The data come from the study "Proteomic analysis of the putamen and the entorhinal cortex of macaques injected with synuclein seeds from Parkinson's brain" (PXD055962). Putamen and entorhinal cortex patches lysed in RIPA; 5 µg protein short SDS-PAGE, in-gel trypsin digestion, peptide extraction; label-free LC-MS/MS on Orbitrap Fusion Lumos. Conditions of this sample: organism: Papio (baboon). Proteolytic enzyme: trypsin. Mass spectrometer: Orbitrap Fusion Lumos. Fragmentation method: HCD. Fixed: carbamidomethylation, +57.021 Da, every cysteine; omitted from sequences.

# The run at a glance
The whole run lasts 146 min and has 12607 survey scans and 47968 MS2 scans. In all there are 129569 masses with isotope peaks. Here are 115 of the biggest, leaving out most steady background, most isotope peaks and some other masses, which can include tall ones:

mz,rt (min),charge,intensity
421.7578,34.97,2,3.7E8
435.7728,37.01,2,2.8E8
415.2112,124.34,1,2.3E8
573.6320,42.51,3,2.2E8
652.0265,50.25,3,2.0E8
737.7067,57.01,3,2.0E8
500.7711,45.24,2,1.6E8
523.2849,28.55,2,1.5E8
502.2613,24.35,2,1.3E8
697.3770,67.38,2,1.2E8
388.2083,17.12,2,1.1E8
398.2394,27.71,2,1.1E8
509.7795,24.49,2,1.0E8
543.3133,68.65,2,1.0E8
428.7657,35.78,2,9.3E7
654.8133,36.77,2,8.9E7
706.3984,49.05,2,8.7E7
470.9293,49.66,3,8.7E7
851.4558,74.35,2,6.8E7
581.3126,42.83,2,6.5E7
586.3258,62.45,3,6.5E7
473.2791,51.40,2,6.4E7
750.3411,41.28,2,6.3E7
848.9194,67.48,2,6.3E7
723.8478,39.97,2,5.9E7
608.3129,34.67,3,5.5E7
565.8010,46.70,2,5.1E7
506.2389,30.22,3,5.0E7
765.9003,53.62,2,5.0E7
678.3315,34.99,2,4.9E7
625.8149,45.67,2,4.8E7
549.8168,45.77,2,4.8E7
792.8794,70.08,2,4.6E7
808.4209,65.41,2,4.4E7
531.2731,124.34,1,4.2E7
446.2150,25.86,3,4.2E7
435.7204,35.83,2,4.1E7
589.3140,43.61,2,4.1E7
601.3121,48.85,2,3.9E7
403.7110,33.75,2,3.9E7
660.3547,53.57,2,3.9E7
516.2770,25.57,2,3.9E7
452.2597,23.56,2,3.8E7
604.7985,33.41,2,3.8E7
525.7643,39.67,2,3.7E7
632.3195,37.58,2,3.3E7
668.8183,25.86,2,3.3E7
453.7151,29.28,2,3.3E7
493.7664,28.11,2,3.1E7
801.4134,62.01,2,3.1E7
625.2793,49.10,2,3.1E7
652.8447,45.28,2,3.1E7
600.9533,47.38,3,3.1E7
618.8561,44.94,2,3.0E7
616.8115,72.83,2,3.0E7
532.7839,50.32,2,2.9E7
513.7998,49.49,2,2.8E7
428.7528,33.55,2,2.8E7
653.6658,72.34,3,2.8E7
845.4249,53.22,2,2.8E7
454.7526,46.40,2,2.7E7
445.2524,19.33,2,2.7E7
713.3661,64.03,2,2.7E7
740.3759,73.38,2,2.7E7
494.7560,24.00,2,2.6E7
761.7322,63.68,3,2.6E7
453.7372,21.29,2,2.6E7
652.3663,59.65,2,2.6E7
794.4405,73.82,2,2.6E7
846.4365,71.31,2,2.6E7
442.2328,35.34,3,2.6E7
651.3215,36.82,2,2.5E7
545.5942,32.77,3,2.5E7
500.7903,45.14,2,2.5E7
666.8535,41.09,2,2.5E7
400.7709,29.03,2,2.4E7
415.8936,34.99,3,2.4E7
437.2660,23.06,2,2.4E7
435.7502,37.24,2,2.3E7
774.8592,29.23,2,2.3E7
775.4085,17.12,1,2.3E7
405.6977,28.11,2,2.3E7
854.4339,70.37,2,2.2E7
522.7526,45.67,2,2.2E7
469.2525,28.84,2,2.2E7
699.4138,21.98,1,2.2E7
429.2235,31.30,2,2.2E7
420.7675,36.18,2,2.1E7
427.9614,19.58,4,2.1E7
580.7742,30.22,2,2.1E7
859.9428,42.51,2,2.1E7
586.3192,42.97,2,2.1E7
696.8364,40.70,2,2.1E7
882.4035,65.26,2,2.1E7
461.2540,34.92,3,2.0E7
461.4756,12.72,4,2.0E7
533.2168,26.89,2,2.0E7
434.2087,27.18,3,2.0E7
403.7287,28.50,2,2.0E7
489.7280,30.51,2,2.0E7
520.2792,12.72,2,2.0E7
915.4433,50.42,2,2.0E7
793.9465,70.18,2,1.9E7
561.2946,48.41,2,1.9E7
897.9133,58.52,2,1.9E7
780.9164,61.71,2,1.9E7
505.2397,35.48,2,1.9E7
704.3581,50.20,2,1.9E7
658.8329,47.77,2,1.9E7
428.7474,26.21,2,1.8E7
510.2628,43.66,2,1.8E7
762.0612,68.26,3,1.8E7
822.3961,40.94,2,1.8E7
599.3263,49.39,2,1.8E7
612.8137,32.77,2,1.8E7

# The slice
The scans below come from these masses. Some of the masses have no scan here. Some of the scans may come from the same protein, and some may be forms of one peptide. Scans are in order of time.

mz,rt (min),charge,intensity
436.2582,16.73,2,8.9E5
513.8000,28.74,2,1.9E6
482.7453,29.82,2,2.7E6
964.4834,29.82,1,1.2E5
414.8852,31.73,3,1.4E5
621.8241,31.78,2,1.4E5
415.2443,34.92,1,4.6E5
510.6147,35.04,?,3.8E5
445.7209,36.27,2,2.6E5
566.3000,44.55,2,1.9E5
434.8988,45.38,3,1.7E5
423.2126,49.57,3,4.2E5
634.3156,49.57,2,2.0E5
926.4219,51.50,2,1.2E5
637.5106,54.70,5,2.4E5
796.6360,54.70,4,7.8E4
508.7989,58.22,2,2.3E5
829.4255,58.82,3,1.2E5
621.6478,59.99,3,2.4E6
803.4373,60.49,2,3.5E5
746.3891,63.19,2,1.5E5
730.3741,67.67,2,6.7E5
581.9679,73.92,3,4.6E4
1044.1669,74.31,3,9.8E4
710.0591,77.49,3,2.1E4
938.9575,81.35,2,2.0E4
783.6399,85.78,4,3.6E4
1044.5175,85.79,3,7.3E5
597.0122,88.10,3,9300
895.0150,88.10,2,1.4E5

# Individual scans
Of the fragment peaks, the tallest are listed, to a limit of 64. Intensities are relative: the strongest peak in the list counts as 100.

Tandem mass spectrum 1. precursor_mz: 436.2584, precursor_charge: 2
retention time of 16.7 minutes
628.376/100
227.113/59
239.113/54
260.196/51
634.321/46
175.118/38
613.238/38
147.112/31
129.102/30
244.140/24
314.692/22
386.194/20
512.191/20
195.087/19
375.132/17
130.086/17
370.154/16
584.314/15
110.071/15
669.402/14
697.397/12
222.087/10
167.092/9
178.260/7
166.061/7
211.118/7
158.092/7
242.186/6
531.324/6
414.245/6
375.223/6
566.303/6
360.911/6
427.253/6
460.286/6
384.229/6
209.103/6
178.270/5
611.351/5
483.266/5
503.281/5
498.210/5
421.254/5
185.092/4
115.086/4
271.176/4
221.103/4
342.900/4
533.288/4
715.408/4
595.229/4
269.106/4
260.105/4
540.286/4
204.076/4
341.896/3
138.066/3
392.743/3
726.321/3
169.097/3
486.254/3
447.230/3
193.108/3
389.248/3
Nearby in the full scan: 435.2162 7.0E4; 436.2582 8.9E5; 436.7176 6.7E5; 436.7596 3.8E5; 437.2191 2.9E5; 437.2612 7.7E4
Likeliest peptide: SRPAATLR, 0.99
Protein: Cell adhesion molecule 4 (CADM4, A0A0A0MWN3, Papio anubis)
Peak assignments: 175.12 = y(1), 389.25 = y(3), 460.29 = y(4), 531.32 = y(5), 628.38 = y(6), 314.69 = y(6)++, 392.74 = y(7)++, 244.14 = b(2), 483.27 = b(5), 584.31 = b(6), 697.40 = b(7), 158.09 = y(1)-NH3, 271.18 = y(2)-NH3, 611.35 = y(6)-NH3, 384.23 = y(7)-NH3++, 227.11 = b(2)-NH3, 566.30 = b(6)-H2O, 669.40 = a(7), 427.25 = parent-H2O++
Further peaks fit a co-eluting peptide: THMQDLK/2 at m/z 436.72, with 147.11 = y(1), 239.11 = b(2), 260.20 = y(2), 370.15 = b(3), 375.22 = y(3), 498.21 = b(4), 503.28 = y(4), 613.24 = b(5), 634.32 = y(5), 726.32 = b(6)

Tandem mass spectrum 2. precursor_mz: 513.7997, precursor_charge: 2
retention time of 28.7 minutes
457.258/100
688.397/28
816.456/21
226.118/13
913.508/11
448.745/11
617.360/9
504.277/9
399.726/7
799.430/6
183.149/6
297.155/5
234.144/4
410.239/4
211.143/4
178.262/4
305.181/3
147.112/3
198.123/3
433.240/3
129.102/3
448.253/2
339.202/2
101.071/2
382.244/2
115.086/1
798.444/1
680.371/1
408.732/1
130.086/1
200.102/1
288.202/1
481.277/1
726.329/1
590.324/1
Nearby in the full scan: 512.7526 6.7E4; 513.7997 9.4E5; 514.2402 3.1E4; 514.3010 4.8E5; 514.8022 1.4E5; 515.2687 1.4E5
Likeliest peptide: IPQAIAQASK, 0.99
Protein: NADH dehydrogenase [ubiquinone] 1 alpha subcomplex subunit 9, mitochondrial (NDUFA9, A0A096MT44, Papio anubis)
Peak assignments: 147.11 = y(1), 234.14 = y(2), 305.18 = y(3), 433.24 = y(4), 504.28 = y(5), 617.36 = y(6), 688.40 = y(7), 816.46 = y(8), 408.73 = y(8)++, 913.51 = y(9), 457.26 = y(9)++, 211.14 = b(2), 339.20 = b(3), 410.24 = b(4), 129.10 = y(1)-H2O, 130.09 = y(1)-NH3, 798.44 = y(8)-H2O, 799.43 = y(8)-NH3, 399.73 = y(8)-H2O++, 448.25 = y(9)-H2O++, 448.75 = y(9)-NH3++, 183.15 = a(2), 382.24 = a(4), 198.12 = internal PQ-CO, 200.10 = internal QA, 226.12 = internal PQ, 297.16 = internal PQA, 481.28 = internal PQAIA, 101.07 = Imm-Q

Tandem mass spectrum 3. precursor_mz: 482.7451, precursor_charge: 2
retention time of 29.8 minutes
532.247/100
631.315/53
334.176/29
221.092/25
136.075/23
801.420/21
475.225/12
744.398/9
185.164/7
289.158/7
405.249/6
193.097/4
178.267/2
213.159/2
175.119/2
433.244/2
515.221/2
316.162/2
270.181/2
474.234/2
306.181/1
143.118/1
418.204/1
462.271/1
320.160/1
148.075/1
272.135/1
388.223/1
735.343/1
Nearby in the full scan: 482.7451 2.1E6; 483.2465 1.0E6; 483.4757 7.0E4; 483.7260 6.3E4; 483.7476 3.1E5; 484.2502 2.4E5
Likeliest peptide: YGLVGGEGGR, 0.99
Protein: Tenascin-R (TNR, A0A096NDK5, Papio anubis)
Peak assignments: 175.12 = y(1), 289.16 = y(3), 418.20 = y(4), 475.23 = y(5), 532.25 = y(6), 631.32 = y(7), 316.16 = y(7)++, 744.40 = y(8), 801.42 = y(9), 221.09 = b(2), 334.18 = b(3), 433.24 = b(4), 272.14 = y(3)-NH3, 515.22 = y(6)-NH3, 193.10 = a(2), 306.18 = a(3), 405.25 = a(4), 474.23 = parent-NH3++, 185.16 = internal LV-CO, 213.16 = internal LV, 270.18 = internal GLV, 136.08 = Imm-Y

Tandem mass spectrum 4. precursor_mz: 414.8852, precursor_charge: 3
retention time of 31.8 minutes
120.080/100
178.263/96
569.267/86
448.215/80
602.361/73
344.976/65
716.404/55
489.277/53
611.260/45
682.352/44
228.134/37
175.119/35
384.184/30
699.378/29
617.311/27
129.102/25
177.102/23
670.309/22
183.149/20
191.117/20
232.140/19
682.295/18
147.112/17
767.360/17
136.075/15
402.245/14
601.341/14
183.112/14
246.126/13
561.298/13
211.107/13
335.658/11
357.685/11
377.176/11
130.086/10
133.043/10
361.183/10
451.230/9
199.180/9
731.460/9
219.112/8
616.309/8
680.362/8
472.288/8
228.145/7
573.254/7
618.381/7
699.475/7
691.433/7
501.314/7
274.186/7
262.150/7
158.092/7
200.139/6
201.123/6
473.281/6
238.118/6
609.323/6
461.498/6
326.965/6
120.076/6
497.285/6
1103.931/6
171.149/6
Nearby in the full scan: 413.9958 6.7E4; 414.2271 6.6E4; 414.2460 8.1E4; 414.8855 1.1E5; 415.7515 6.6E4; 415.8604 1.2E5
Likeliest peptide: ARPEDIISEGR, 0.99
Protein: Sulfurtransferase (MPST, A0A096NJU6, Papio anubis)
Peak assignments: 175.12 = y(1), 232.14 = y(2), 361.18 = y(3), 448.22 = y(4), 561.30 = y(5), 228.15 = b(2), 569.27 = b(5), 682.35 = b(6), 158.09 = y(1)-NH3, 219.11 = b(4)-NH3++

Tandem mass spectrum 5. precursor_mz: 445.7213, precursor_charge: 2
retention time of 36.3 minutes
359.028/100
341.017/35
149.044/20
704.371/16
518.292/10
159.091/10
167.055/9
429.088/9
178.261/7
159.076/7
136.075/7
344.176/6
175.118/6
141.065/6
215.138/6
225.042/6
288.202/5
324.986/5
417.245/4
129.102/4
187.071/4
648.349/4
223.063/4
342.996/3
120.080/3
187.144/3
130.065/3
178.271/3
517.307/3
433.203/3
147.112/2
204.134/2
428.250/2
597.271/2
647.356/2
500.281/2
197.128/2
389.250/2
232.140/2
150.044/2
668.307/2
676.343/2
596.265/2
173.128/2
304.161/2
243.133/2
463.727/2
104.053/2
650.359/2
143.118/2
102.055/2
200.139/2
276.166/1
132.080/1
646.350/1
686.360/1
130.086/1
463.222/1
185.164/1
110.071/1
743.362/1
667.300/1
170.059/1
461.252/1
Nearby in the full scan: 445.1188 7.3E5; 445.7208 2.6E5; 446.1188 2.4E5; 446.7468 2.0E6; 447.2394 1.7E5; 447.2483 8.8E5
Likeliest peptide: GEWTELR, 0.98
Protein: PITH domain-containing protein 1 (PITHD1, A0A096NWC7, Papio anubis)
Peak assignments: 175.12 = y(1), 288.20 = y(2), 417.25 = y(3), 518.29 = y(4), 704.37 = y(5), 187.07 = b(2), 500.28 = y(4)-H2O, 686.36 = y(5)-H2O, 344.18 = y(5)-NH3++, 159.08 = a(2), 102.06 = Imm-E, 159.09 = Imm-W

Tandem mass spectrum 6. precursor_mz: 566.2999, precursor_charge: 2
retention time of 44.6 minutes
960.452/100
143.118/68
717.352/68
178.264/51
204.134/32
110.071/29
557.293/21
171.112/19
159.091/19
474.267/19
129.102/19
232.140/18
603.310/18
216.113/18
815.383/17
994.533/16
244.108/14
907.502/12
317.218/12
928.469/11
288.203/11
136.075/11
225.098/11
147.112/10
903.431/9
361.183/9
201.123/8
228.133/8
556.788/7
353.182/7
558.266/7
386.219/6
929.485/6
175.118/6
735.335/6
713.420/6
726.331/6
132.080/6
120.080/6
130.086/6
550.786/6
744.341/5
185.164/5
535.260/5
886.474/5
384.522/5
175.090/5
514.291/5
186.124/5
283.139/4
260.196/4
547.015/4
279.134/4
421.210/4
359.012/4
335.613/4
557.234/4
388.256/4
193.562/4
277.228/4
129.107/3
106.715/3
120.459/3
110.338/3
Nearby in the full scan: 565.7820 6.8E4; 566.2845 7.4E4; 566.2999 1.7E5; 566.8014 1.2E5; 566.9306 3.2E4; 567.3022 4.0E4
Likeliest peptide: HSGYLWAIGK, 0.99
Protein: Calcium-dependent secretion activator 1 (A0A2I3MN36, Papio anubis)
Peak assignments: 147.11 = y(1), 204.13 = y(2), 317.22 = y(3), 388.26 = y(4), 907.50 = y(8), 994.53 = y(9), 225.10 = b(2), 558.27 = b(5), 744.34 = b(6), 815.38 = b(7), 928.47 = b(8), 129.10 = y(1)-H2O, 130.09 = y(1)-NH3, 186.12 = y(2)-H2O, 726.33 = b(6)-H2O, 557.29 = parent-H2O++, 421.21 = internal SGYL, 110.07 = Imm-H, 136.08 = Imm-Y, 159.09 = Imm-W
Further peaks fit a co-eluting peptide: AVGWNELEGR/2 at m/z 565.78, with 171.11 = b(2), 175.12 = y(1), 228.13 = b(3), 232.14 = y(2), 361.18 = y(3), 474.27 = y(4), 603.31 = y(5), 717.35 = y(6), 903.43 = y(7), 960.45 = y(8)

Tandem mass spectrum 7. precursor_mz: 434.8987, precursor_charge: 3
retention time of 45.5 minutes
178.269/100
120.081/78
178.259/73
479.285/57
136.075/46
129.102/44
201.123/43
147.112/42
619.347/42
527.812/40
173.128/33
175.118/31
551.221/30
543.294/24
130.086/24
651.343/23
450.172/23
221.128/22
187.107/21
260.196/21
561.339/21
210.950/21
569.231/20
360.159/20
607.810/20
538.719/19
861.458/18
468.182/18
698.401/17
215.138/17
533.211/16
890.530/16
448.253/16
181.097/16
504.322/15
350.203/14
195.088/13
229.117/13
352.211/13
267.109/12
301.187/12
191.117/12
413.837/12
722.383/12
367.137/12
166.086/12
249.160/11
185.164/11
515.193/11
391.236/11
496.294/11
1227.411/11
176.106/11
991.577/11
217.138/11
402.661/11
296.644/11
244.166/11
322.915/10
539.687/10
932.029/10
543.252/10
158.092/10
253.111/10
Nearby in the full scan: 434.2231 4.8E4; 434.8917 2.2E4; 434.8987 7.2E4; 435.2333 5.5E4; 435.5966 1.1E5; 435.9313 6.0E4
Likeliest peptide: AQEIYHLFGPK, 0.99
Protein: Aspartoacylase (ASPA, A0A096P2D8, Papio anubis)
Peak assignments: 147.11 = y(1), 244.17 = y(2), 301.19 = y(3), 448.25 = y(4), 561.34 = y(5), 698.40 = y(6), 861.46 = y(7), 129.10 = y(1)-H2O, 130.09 = y(1)-NH3, 543.29 = y(9)-H2O++, 607.81 = y(10)-NH3++, 543.25 = internal EIYH, 120.08 = Imm-F, 136.08 = Imm-Y

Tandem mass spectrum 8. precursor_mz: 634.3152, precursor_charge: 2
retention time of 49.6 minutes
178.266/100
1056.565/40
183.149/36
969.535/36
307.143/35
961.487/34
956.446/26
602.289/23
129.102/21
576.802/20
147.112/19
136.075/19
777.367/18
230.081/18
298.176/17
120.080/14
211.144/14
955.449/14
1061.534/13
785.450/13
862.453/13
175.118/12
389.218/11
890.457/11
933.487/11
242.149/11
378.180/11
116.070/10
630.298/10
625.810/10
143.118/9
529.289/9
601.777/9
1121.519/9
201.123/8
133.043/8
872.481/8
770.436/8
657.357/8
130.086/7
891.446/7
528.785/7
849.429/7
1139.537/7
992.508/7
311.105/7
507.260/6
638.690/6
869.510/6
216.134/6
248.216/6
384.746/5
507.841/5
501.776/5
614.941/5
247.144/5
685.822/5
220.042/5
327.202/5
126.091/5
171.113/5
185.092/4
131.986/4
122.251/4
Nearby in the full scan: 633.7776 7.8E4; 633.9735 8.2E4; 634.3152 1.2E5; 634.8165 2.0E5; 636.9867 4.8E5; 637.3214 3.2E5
Likeliest peptide: DRFPNFLACK, 0.99
Protein: NADH dehydrogenase [ubiquinone] 1 beta subcomplex subunit 7 (NDUFB7, A0A0A0MU83, Papio anubis)
Peak assignments: 147.11 = y(1), 307.14 = y(2), 378.18 = y(3), 849.43 = y(7), 576.80 = y(9)++, 630.30 = b(5), 777.37 = b(6), 890.46 = b(7), 961.49 = b(8), 1121.52 = b(9), 129.10 = y(1)-H2O, 130.09 = y(1)-NH3, 862.45 = a(7), 933.49 = a(8), 120.08 = Imm-F, 133.04 = Imm-C(cam)

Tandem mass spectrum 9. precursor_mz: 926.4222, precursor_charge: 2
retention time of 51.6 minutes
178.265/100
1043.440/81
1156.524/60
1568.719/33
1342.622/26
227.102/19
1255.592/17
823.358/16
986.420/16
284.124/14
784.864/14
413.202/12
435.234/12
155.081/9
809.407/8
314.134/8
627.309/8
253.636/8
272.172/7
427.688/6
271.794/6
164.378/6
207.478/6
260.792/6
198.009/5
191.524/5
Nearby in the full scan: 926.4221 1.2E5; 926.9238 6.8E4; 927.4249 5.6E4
Likeliest peptide: GPEPESVIGYSGEDYPR, 0.99
Protein: a variant or close relative of Neurofascin (NFASC, A0A096N2T9, Papio anubis)
Peak assignments: 272.17 = y(2), 435.23 = y(3), 823.36 = y(7), 986.42 = y(8), 1043.44 = y(9), 1156.52 = y(10), 1255.59 = y(11), 1342.62 = y(12), 1568.72 = y(14), 784.86 = y(14)++, 155.08 = b(2), 284.12 = b(3), 809.41 = b(8), 227.10 = internal PE, 314.13 = internal PES, 413.20 = internal PESV

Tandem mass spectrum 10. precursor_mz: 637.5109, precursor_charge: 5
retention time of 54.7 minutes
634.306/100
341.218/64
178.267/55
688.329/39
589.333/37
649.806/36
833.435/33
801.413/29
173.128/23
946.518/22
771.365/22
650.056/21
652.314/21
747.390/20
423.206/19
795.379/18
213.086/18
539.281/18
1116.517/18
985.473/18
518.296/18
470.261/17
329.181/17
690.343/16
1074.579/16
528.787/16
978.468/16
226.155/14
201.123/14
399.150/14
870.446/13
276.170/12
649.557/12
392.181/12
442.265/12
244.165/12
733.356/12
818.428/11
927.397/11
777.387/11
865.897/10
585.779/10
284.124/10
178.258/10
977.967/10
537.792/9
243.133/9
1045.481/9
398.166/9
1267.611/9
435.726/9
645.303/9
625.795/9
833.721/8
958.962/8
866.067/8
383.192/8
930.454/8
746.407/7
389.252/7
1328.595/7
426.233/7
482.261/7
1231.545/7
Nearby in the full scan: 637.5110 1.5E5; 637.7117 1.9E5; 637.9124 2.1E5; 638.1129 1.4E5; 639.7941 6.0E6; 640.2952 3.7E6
Likeliest peptide: FKLEAPDADELPKAEFDPGQDTYQHPPK, 0.99
Protein: Aconitate hydratase, mitochondrial (ACO2, A0A096NKA9, Papio anubis)
Peak assignments: 244.17 = y(2), 341.22 = y(3), 870.45 = y(7), 435.73 = y(7)++, 985.47 = y(8), 585.78 = y(10)++, 1267.61 = y(11), 634.31 = y(11)++, 423.21 = y(11)+++, 977.97 = y(17)++, 652.31 = y(17)+++, 771.37 = y(20)+++, 276.17 = b(2), 389.25 = b(3), 518.30 = b(4), 589.33 = b(5), 801.41 = b(7), 1116.52 = b(10), 958.96 = b(17)++, 226.16 = y(2)-H2O, 625.80 = y(11)-NH3++, 284.12 = internal APD, 329.18 = internal KAE, 398.17 = internal DPGQ, 399.15 = internal PDAD, 426.23 = internal PKAE, 442.27 = internal KLEA, 688.33 = internal PKAEFD, 978.47 = y(17)++ 13C

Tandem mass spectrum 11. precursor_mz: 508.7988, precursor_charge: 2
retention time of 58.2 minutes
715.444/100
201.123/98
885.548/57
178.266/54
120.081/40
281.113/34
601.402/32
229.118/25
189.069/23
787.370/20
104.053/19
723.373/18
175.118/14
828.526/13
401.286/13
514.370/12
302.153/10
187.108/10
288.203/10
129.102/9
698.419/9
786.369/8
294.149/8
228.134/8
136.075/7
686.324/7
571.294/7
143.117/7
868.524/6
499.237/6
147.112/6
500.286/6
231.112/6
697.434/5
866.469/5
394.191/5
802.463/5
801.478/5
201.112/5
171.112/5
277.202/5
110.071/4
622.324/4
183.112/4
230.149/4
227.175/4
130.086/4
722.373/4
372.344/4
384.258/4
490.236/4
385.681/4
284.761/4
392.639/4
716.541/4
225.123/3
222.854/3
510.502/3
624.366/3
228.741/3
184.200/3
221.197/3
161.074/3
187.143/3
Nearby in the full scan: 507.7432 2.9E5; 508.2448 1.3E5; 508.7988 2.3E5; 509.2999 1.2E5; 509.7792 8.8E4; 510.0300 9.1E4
Likeliest peptide: MGINSILLR, 0.99
Protein: Novel acetylcholine receptor chaperone (TMEM35A, A0A8I5R6N6, Papio anubis)
Peak assignments: 175.12 = y(1), 288.20 = y(2), 401.29 = y(3), 514.37 = y(4), 601.40 = y(5), 715.44 = y(6), 828.53 = y(7), 885.55 = y(8), 189.07 = b(2), 302.15 = b(3), 384.26 = y(3)-NH3, 697.43 = y(6)-H2O, 698.42 = y(6)-NH3, 868.52 = y(8)-NH3, 161.07 = a(2), 500.29 = parent-NH3++, 143.12 = internal GI-CO, 171.11 = internal GI, 183.11 = internal SI-H2O, 201.12 = internal SI, 227.18 = internal IL, 228.13 = internal IN, 104.05 = Imm-M

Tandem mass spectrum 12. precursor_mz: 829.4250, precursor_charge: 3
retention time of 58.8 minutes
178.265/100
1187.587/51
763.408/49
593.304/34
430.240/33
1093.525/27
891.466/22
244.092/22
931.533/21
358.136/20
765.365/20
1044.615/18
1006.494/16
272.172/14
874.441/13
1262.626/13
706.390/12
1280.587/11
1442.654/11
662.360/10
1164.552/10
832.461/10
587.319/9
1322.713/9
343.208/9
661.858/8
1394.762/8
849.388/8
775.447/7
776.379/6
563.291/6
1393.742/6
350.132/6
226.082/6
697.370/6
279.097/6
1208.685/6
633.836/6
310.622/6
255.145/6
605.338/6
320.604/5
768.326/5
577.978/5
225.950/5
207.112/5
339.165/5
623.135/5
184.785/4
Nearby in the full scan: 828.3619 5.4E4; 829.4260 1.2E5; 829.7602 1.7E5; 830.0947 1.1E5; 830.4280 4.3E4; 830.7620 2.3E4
Likeliest peptide: LGVGPATHVVIYDASDQGLYSAPR, 0.99
Protein: Sulfurtransferase (MPST, A0A096NJU6, Papio anubis)
Peak assignments: 272.17 = y(2), 343.21 = y(3), 430.24 = y(4), 593.30 = y(5), 706.39 = y(6), 763.41 = y(7), 891.47 = y(8), 1006.49 = y(9), 1093.53 = y(10), 1164.55 = y(11), 1442.65 = y(13), 832.46 = b(9), 931.53 = b(10), 1044.62 = b(11), 1322.71 = b(13), 661.86 = b(13)++, 1393.74 = b(14), 697.37 = b(14)++, 255.15 = y(2)-NH3, 207.11 = y(4)-NH3++, 874.44 = y(8)-NH3, 244.09 = internal DQ, 279.10 = internal YD, 350.13 = internal YDA, 605.34 = internal PATHVV, 662.36 = b(13)++ 13C

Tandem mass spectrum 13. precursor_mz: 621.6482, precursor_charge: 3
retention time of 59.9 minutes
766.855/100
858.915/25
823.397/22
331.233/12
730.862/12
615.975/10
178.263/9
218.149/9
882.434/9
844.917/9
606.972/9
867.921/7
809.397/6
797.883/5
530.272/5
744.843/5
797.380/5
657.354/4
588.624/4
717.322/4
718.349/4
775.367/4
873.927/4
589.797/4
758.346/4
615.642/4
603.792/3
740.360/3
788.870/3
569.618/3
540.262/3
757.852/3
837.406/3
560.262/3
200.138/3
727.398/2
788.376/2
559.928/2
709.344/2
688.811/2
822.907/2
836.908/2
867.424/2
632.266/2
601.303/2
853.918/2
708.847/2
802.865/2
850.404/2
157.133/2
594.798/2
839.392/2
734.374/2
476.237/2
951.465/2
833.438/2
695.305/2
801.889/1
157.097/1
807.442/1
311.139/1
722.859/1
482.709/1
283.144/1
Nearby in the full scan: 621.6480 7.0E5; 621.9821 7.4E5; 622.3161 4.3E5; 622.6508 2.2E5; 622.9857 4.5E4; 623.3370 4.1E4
Likeliest peptide: no confident match

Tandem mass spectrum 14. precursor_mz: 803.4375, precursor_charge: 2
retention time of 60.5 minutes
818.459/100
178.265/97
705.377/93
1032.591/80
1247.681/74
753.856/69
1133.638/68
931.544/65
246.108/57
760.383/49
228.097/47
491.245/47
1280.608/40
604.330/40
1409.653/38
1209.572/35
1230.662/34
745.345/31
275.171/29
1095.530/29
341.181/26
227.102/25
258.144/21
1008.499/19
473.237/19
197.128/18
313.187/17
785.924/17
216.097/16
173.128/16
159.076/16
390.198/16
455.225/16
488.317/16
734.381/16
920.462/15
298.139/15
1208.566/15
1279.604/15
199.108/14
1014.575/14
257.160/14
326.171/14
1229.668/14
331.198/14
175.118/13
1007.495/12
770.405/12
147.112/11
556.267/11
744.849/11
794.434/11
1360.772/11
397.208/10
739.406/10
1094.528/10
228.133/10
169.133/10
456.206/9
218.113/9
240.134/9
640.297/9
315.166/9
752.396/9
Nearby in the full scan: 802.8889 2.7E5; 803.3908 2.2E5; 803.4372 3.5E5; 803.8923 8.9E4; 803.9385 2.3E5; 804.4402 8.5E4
Likeliest peptide: TGSLNTTLLTLTDQK, 0.99
Protein: NADH-ubiquinone oxidoreductase chain 4 (ND4, K9MUQ8, Papio anubis)
Peak assignments: 147.11 = y(1), 275.17 = y(2), 390.20 = y(3), 491.25 = y(4), 604.33 = y(5), 705.38 = y(6), 818.46 = y(7), 931.54 = y(8), 1032.59 = y(9), 1133.64 = y(10), 1247.68 = y(11), 1360.77 = y(12), 159.08 = b(2), 246.11 = b(3), 473.24 = b(5), 257.16 = y(2)-H2O, 258.14 = y(2)-NH3, 1014.58 = y(9)-H2O, 1229.67 = y(11)-H2O, 1230.66 = y(11)-NH3, 228.10 = b(3)-H2O, 341.18 = b(4)-H2O, 455.23 = b(5)-H2O, 456.21 = b(5)-NH3, 556.27 = b(6)-H2O, 770.41 = b(8)-H2O, 218.11 = a(3), 794.43 = parent-H2O++, 216.10 = internal NT, 228.13 = internal LN, 315.17 = internal SLN
Further peaks fit a co-eluting peptide: VPEANSSWMDTVIR/2 at m/z 802.89, with 175.12 = y(1), 197.13 = b(2), 326.17 = b(3), 397.21 = b(4), 488.32 = y(4), 734.38 = y(6), 920.46 = y(7), 1007.50 = y(8), 1094.53 = y(9), 1208.57 = y(10), 1279.60 = y(11)

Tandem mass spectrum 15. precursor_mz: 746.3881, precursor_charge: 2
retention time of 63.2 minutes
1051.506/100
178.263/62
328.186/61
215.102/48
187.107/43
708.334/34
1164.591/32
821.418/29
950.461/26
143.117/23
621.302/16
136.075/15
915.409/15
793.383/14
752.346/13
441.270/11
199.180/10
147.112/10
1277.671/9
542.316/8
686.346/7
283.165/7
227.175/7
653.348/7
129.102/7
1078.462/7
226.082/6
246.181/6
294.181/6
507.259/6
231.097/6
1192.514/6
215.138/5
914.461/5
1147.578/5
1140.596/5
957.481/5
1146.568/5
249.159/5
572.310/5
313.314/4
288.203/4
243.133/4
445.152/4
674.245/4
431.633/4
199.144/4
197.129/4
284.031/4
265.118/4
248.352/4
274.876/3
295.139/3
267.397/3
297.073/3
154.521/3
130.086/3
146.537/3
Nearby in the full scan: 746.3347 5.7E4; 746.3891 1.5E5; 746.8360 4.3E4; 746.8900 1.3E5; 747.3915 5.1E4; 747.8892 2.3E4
Likeliest peptide: DVLLTELSNCTVK, 0.99
Protein: Tubulin-specific chaperone C (TBCC, A0A096MKM5, Papio anubis)
Peak assignments: 147.11 = y(1), 246.18 = y(2), 507.26 = y(4), 621.30 = y(5), 708.33 = y(6), 821.42 = y(7), 950.46 = y(8), 1051.51 = y(9), 1164.59 = y(10), 1277.67 = y(11), 215.10 = b(2), 328.19 = b(3), 441.27 = b(4), 542.32 = b(5), 129.10 = y(1)-H2O, 130.09 = y(1)-NH3, 653.35 = b(6)-H2O, 187.11 = a(2), 197.13 = internal LT-H2O, 199.18 = internal LL-CO, 215.14 = internal LT, 227.18 = internal LL, 231.10 = internal TE, 243.13 = internal EL

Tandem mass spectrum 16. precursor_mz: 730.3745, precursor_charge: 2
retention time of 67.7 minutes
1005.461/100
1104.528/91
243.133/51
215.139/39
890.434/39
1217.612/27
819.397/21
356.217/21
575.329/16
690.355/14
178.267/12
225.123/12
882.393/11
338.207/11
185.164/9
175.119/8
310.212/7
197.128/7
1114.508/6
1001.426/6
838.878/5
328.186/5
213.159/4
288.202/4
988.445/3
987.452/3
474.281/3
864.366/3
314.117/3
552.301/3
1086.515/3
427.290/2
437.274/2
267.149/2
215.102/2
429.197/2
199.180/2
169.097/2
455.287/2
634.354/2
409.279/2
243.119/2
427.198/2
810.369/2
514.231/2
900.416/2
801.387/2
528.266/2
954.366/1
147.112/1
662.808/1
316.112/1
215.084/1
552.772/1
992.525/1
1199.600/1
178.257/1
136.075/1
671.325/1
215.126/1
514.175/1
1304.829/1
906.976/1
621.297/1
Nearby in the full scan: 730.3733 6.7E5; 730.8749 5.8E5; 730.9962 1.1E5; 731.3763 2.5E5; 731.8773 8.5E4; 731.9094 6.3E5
Likeliest peptide: ELIVDAEDTWIR, 0.99
Protein: Tenascin-R (TNR, A0A096NDK5, Papio anubis)
Peak assignments: 175.12 = y(1), 288.20 = y(2), 474.28 = y(3), 575.33 = y(4), 690.36 = y(5), 819.40 = y(6), 890.43 = y(7), 1005.46 = y(8), 1104.53 = y(9), 552.77 = y(9)++, 1217.61 = y(10), 243.13 = b(2), 356.22 = b(3), 455.29 = b(4), 801.39 = y(6)-H2O, 987.45 = y(8)-H2O, 1086.52 = y(9)-H2O, 1199.60 = y(10)-H2O, 225.12 = b(2)-H2O, 338.21 = b(3)-H2O, 437.27 = b(4)-H2O, 552.30 = b(5)-H2O, 215.14 = a(2), 427.29 = a(4), 185.16 = internal IV-CO, 213.16 = internal IV, 215.10 = internal VD, 316.11 = internal DAE, 328.19 = internal IVD

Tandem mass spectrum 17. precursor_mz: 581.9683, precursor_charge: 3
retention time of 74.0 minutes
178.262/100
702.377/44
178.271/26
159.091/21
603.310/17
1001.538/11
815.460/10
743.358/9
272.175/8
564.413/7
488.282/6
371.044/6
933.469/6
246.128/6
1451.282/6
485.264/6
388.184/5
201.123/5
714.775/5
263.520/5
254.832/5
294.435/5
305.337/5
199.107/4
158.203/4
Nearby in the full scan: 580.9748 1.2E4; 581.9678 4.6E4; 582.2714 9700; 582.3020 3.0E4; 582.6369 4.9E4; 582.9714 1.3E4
Likeliest peptide: LDEGTVQWIVDQAAAK, 0.90
Protein: SET binding factor 1 (SBF1, A0A2I3MBX1, Papio anubis)
Peak assignments: 488.28 = y(5), 603.31 = y(6), 702.38 = y(7), 815.46 = y(8), 1001.54 = y(9), 743.36 = b(7), 201.12 = a(2), 159.09 = Imm-W

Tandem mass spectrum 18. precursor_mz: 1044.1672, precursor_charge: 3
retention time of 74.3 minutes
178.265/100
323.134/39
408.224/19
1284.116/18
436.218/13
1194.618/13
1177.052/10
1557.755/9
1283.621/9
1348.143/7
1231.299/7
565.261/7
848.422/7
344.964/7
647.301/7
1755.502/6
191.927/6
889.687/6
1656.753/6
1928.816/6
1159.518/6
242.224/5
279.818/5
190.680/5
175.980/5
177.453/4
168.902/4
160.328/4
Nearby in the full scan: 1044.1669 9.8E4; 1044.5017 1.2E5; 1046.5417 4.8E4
Likeliest peptide: [-17.0265]-QPNLETINLEWDHPEHPNGIMTGYTLK, 0.60
Protein: Neurofascin (NFASC, A0A096N2T9, Papio anubis), if the peptide is right
Peak assignments: 1194.62 = y(11), 1283.62 = y(22)++, 1348.14 = y(23)++, 323.13 = b(3), 436.22 = b(4), 565.26 = b(5), 408.22 = a(4), 1284.12 = y(22)++ 13C

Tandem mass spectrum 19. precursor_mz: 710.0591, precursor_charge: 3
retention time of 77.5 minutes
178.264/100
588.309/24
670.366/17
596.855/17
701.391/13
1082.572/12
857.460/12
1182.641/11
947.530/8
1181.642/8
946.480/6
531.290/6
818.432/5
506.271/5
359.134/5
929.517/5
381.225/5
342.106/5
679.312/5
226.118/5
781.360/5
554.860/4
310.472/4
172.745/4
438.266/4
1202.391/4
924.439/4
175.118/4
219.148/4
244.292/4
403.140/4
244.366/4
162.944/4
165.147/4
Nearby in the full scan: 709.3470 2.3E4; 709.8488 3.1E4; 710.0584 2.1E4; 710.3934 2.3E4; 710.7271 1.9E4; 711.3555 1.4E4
Likeliest peptide: [-17.0265]-QRLPGPPGAPGAVFVLGGEGLR, 0.90
Protein: Chronophin (PDXP, A0A096NJX4, Papio anubis)
Peak assignments: 175.12 = y(1), 531.29 = y(5), 588.31 = y(6), 701.39 = y(7), 947.53 = y(9), 381.23 = b(3), 857.46 = b(9), 506.27 = b(11)++, 1082.57 = b(12), 1181.64 = b(13), 929.52 = y(9)-H2O, 226.12 = internal PGA, 1182.64 = b(13) 13C

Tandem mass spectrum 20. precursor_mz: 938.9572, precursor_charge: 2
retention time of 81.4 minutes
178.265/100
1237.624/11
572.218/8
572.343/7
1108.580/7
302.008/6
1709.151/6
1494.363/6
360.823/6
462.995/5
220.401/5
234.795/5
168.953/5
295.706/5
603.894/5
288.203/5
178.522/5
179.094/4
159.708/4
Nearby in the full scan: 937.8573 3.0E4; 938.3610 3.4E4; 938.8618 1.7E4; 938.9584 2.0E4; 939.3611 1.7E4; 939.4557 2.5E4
Likeliest peptide: IDPENAEFLTALCDLR, 0.60
Protein: Interferon induced protein with tetratricopeptide repeats 5 (IFIT5, A0A096P5F2, Papio anubis), if the peptide is right
Peak assignments: 288.20 = y(2), 1108.58 = y(9), 1237.62 = y(10)

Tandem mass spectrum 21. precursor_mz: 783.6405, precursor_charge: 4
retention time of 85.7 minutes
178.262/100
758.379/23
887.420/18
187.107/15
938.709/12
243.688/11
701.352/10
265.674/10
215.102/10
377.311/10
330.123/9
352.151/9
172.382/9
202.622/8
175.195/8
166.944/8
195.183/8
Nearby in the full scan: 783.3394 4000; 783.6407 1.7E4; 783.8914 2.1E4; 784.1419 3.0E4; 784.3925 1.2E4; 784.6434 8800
Likeliest peptide: DVVFDYLHATAFQGTPLAQAVEGPSENVR, 0.60
Protein: Cytochrome b-c1 complex subunit 1, mitochondrial (UQCRC1, A0A096MPR9, Papio anubis), if the peptide is right
Peak assignments: 701.35 = y(6), 758.38 = y(7), 887.42 = y(8), 215.10 = b(2), 187.11 = a(2)

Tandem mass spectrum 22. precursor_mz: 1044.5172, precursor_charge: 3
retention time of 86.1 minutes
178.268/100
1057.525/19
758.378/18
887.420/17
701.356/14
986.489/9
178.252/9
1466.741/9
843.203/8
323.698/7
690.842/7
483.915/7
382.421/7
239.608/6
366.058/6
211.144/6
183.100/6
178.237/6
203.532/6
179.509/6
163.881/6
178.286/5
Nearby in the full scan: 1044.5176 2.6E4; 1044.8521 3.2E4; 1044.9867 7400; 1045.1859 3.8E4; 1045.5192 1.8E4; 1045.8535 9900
Likeliest peptide: DVVFDYLHATAFQGTPLAQAVEGPSENVR, 0.60
Protein: Cytochrome b-c1 complex subunit 1, mitochondrial (UQCRC1, A0A096MPR9, Papio anubis), if the peptide is right
Peak assignments: 701.36 = y(6), 758.38 = y(7), 887.42 = y(8), 986.49 = y(9), 1057.53 = y(10)

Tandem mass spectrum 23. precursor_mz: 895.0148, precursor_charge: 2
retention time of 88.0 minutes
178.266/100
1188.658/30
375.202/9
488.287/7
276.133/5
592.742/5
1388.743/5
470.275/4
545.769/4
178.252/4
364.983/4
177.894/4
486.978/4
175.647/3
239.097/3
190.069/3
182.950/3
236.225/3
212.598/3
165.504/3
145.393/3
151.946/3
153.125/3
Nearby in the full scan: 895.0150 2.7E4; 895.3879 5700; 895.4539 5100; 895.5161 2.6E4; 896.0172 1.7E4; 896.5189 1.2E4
Likeliest peptide: QFVLIPIGSLSWTTVK, 0.90
Protein: NADH dehydrogenase [ubiquinone] 1 alpha subcomplex subunit 9, mitochondrial (NDUFA9, A0A096MT44, Papio anubis)
Peak assignments: 1188.66 = y(11), 276.13 = b(2), 375.20 = b(3), 488.29 = b(4), 470.28 = b(4)-H2O

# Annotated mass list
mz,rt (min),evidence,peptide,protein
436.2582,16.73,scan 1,SRPAATLR,CADM4
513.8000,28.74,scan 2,IPQAIAQASK,NDUFA9
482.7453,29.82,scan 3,YGLVGGEGGR,TNR
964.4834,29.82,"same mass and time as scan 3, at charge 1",YGLVGGEGGR,TNR
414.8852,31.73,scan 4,ARPEDIISEGR,MPST
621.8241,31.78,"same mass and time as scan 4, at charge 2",ARPEDIISEGR,MPST
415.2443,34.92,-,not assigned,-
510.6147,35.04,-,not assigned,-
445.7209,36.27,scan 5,GEWTELR,PITHD1
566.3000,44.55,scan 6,HSGYLWAIGK,Calcium-dependent secretion activator 1 (A0A2I3MN36)
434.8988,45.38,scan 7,AQEIYHLFGPK,ASPA
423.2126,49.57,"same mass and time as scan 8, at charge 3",DRFPNFLACK,NDUFB7
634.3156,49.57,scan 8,DRFPNFLACK,NDUFB7
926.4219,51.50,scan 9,GPEPESVIGYSGEDYPR,a variant or close relative of NFASC
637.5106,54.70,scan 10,FKLEAPDADELPKAEFDPGQDTYQHPPK,ACO2
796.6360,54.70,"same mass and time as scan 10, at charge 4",FKLEAPDADELPKAEFDPGQDTYQHPPK,ACO2
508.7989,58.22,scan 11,MGINSILLR,TMEM35A
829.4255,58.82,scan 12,LGVGPATHVVIYDASDQGLYSAPR,MPST
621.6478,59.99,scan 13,not assigned,-
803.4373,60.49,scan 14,TGSLNTTLLTLTDQK,ND4
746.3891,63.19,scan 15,DVLLTELSNCTVK,TBCC
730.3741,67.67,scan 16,ELIVDAEDTWIR,TNR
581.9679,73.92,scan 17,LDEGTVQWIVDQAAAK,SBF1
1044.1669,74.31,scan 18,[-17.0265]-QPNLETINLEWDHPEHPNGIMTGYTLK (uncertain),"NFASC, if the peptide is right"
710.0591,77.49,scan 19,[-17.0265]-QRLPGPPGAPGAVFVLGGEGLR,PDXP
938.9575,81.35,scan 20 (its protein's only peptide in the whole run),IDPENAEFLTALCDLR (uncertain),"IFIT5, if the peptide is right (rests on one peptide)"
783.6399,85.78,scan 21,DVVFDYLHATAFQGTPLAQAVEGPSENVR (uncertain),"UQCRC1, if the peptide is right"
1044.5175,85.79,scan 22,DVVFDYLHATAFQGTPLAQAVEGPSENVR (uncertain),"UQCRC1, if the peptide is right"
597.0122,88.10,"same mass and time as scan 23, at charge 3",QFVLIPIGSLSWTTVK,NDUFA9
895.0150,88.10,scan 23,QFVLIPIGSLSWTTVK,NDUFA9

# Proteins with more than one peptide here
- Scans 2 and 23: 2 peptides of NADH dehydrogenase [ubiquinone] 1 alpha subcomplex subunit 9, mitochondrial (NDUFA9, A0A096MT44, Papio anubis). These scans cover residues 148-157 and 222-237 of its 377 residues.
- Scans 3 and 16: 2 peptides of Tenascin-R (TNR, A0A096NDK5, Papio anubis). These scans cover residues 538-547 and 1084-1095 of its 1358 residues.
- Scans 4 and 12: 2 peptides of Sulfurtransferase (MPST, A0A096NJU6, Papio anubis). These scans cover residues 109-132 and 303-313 of its 317 residues.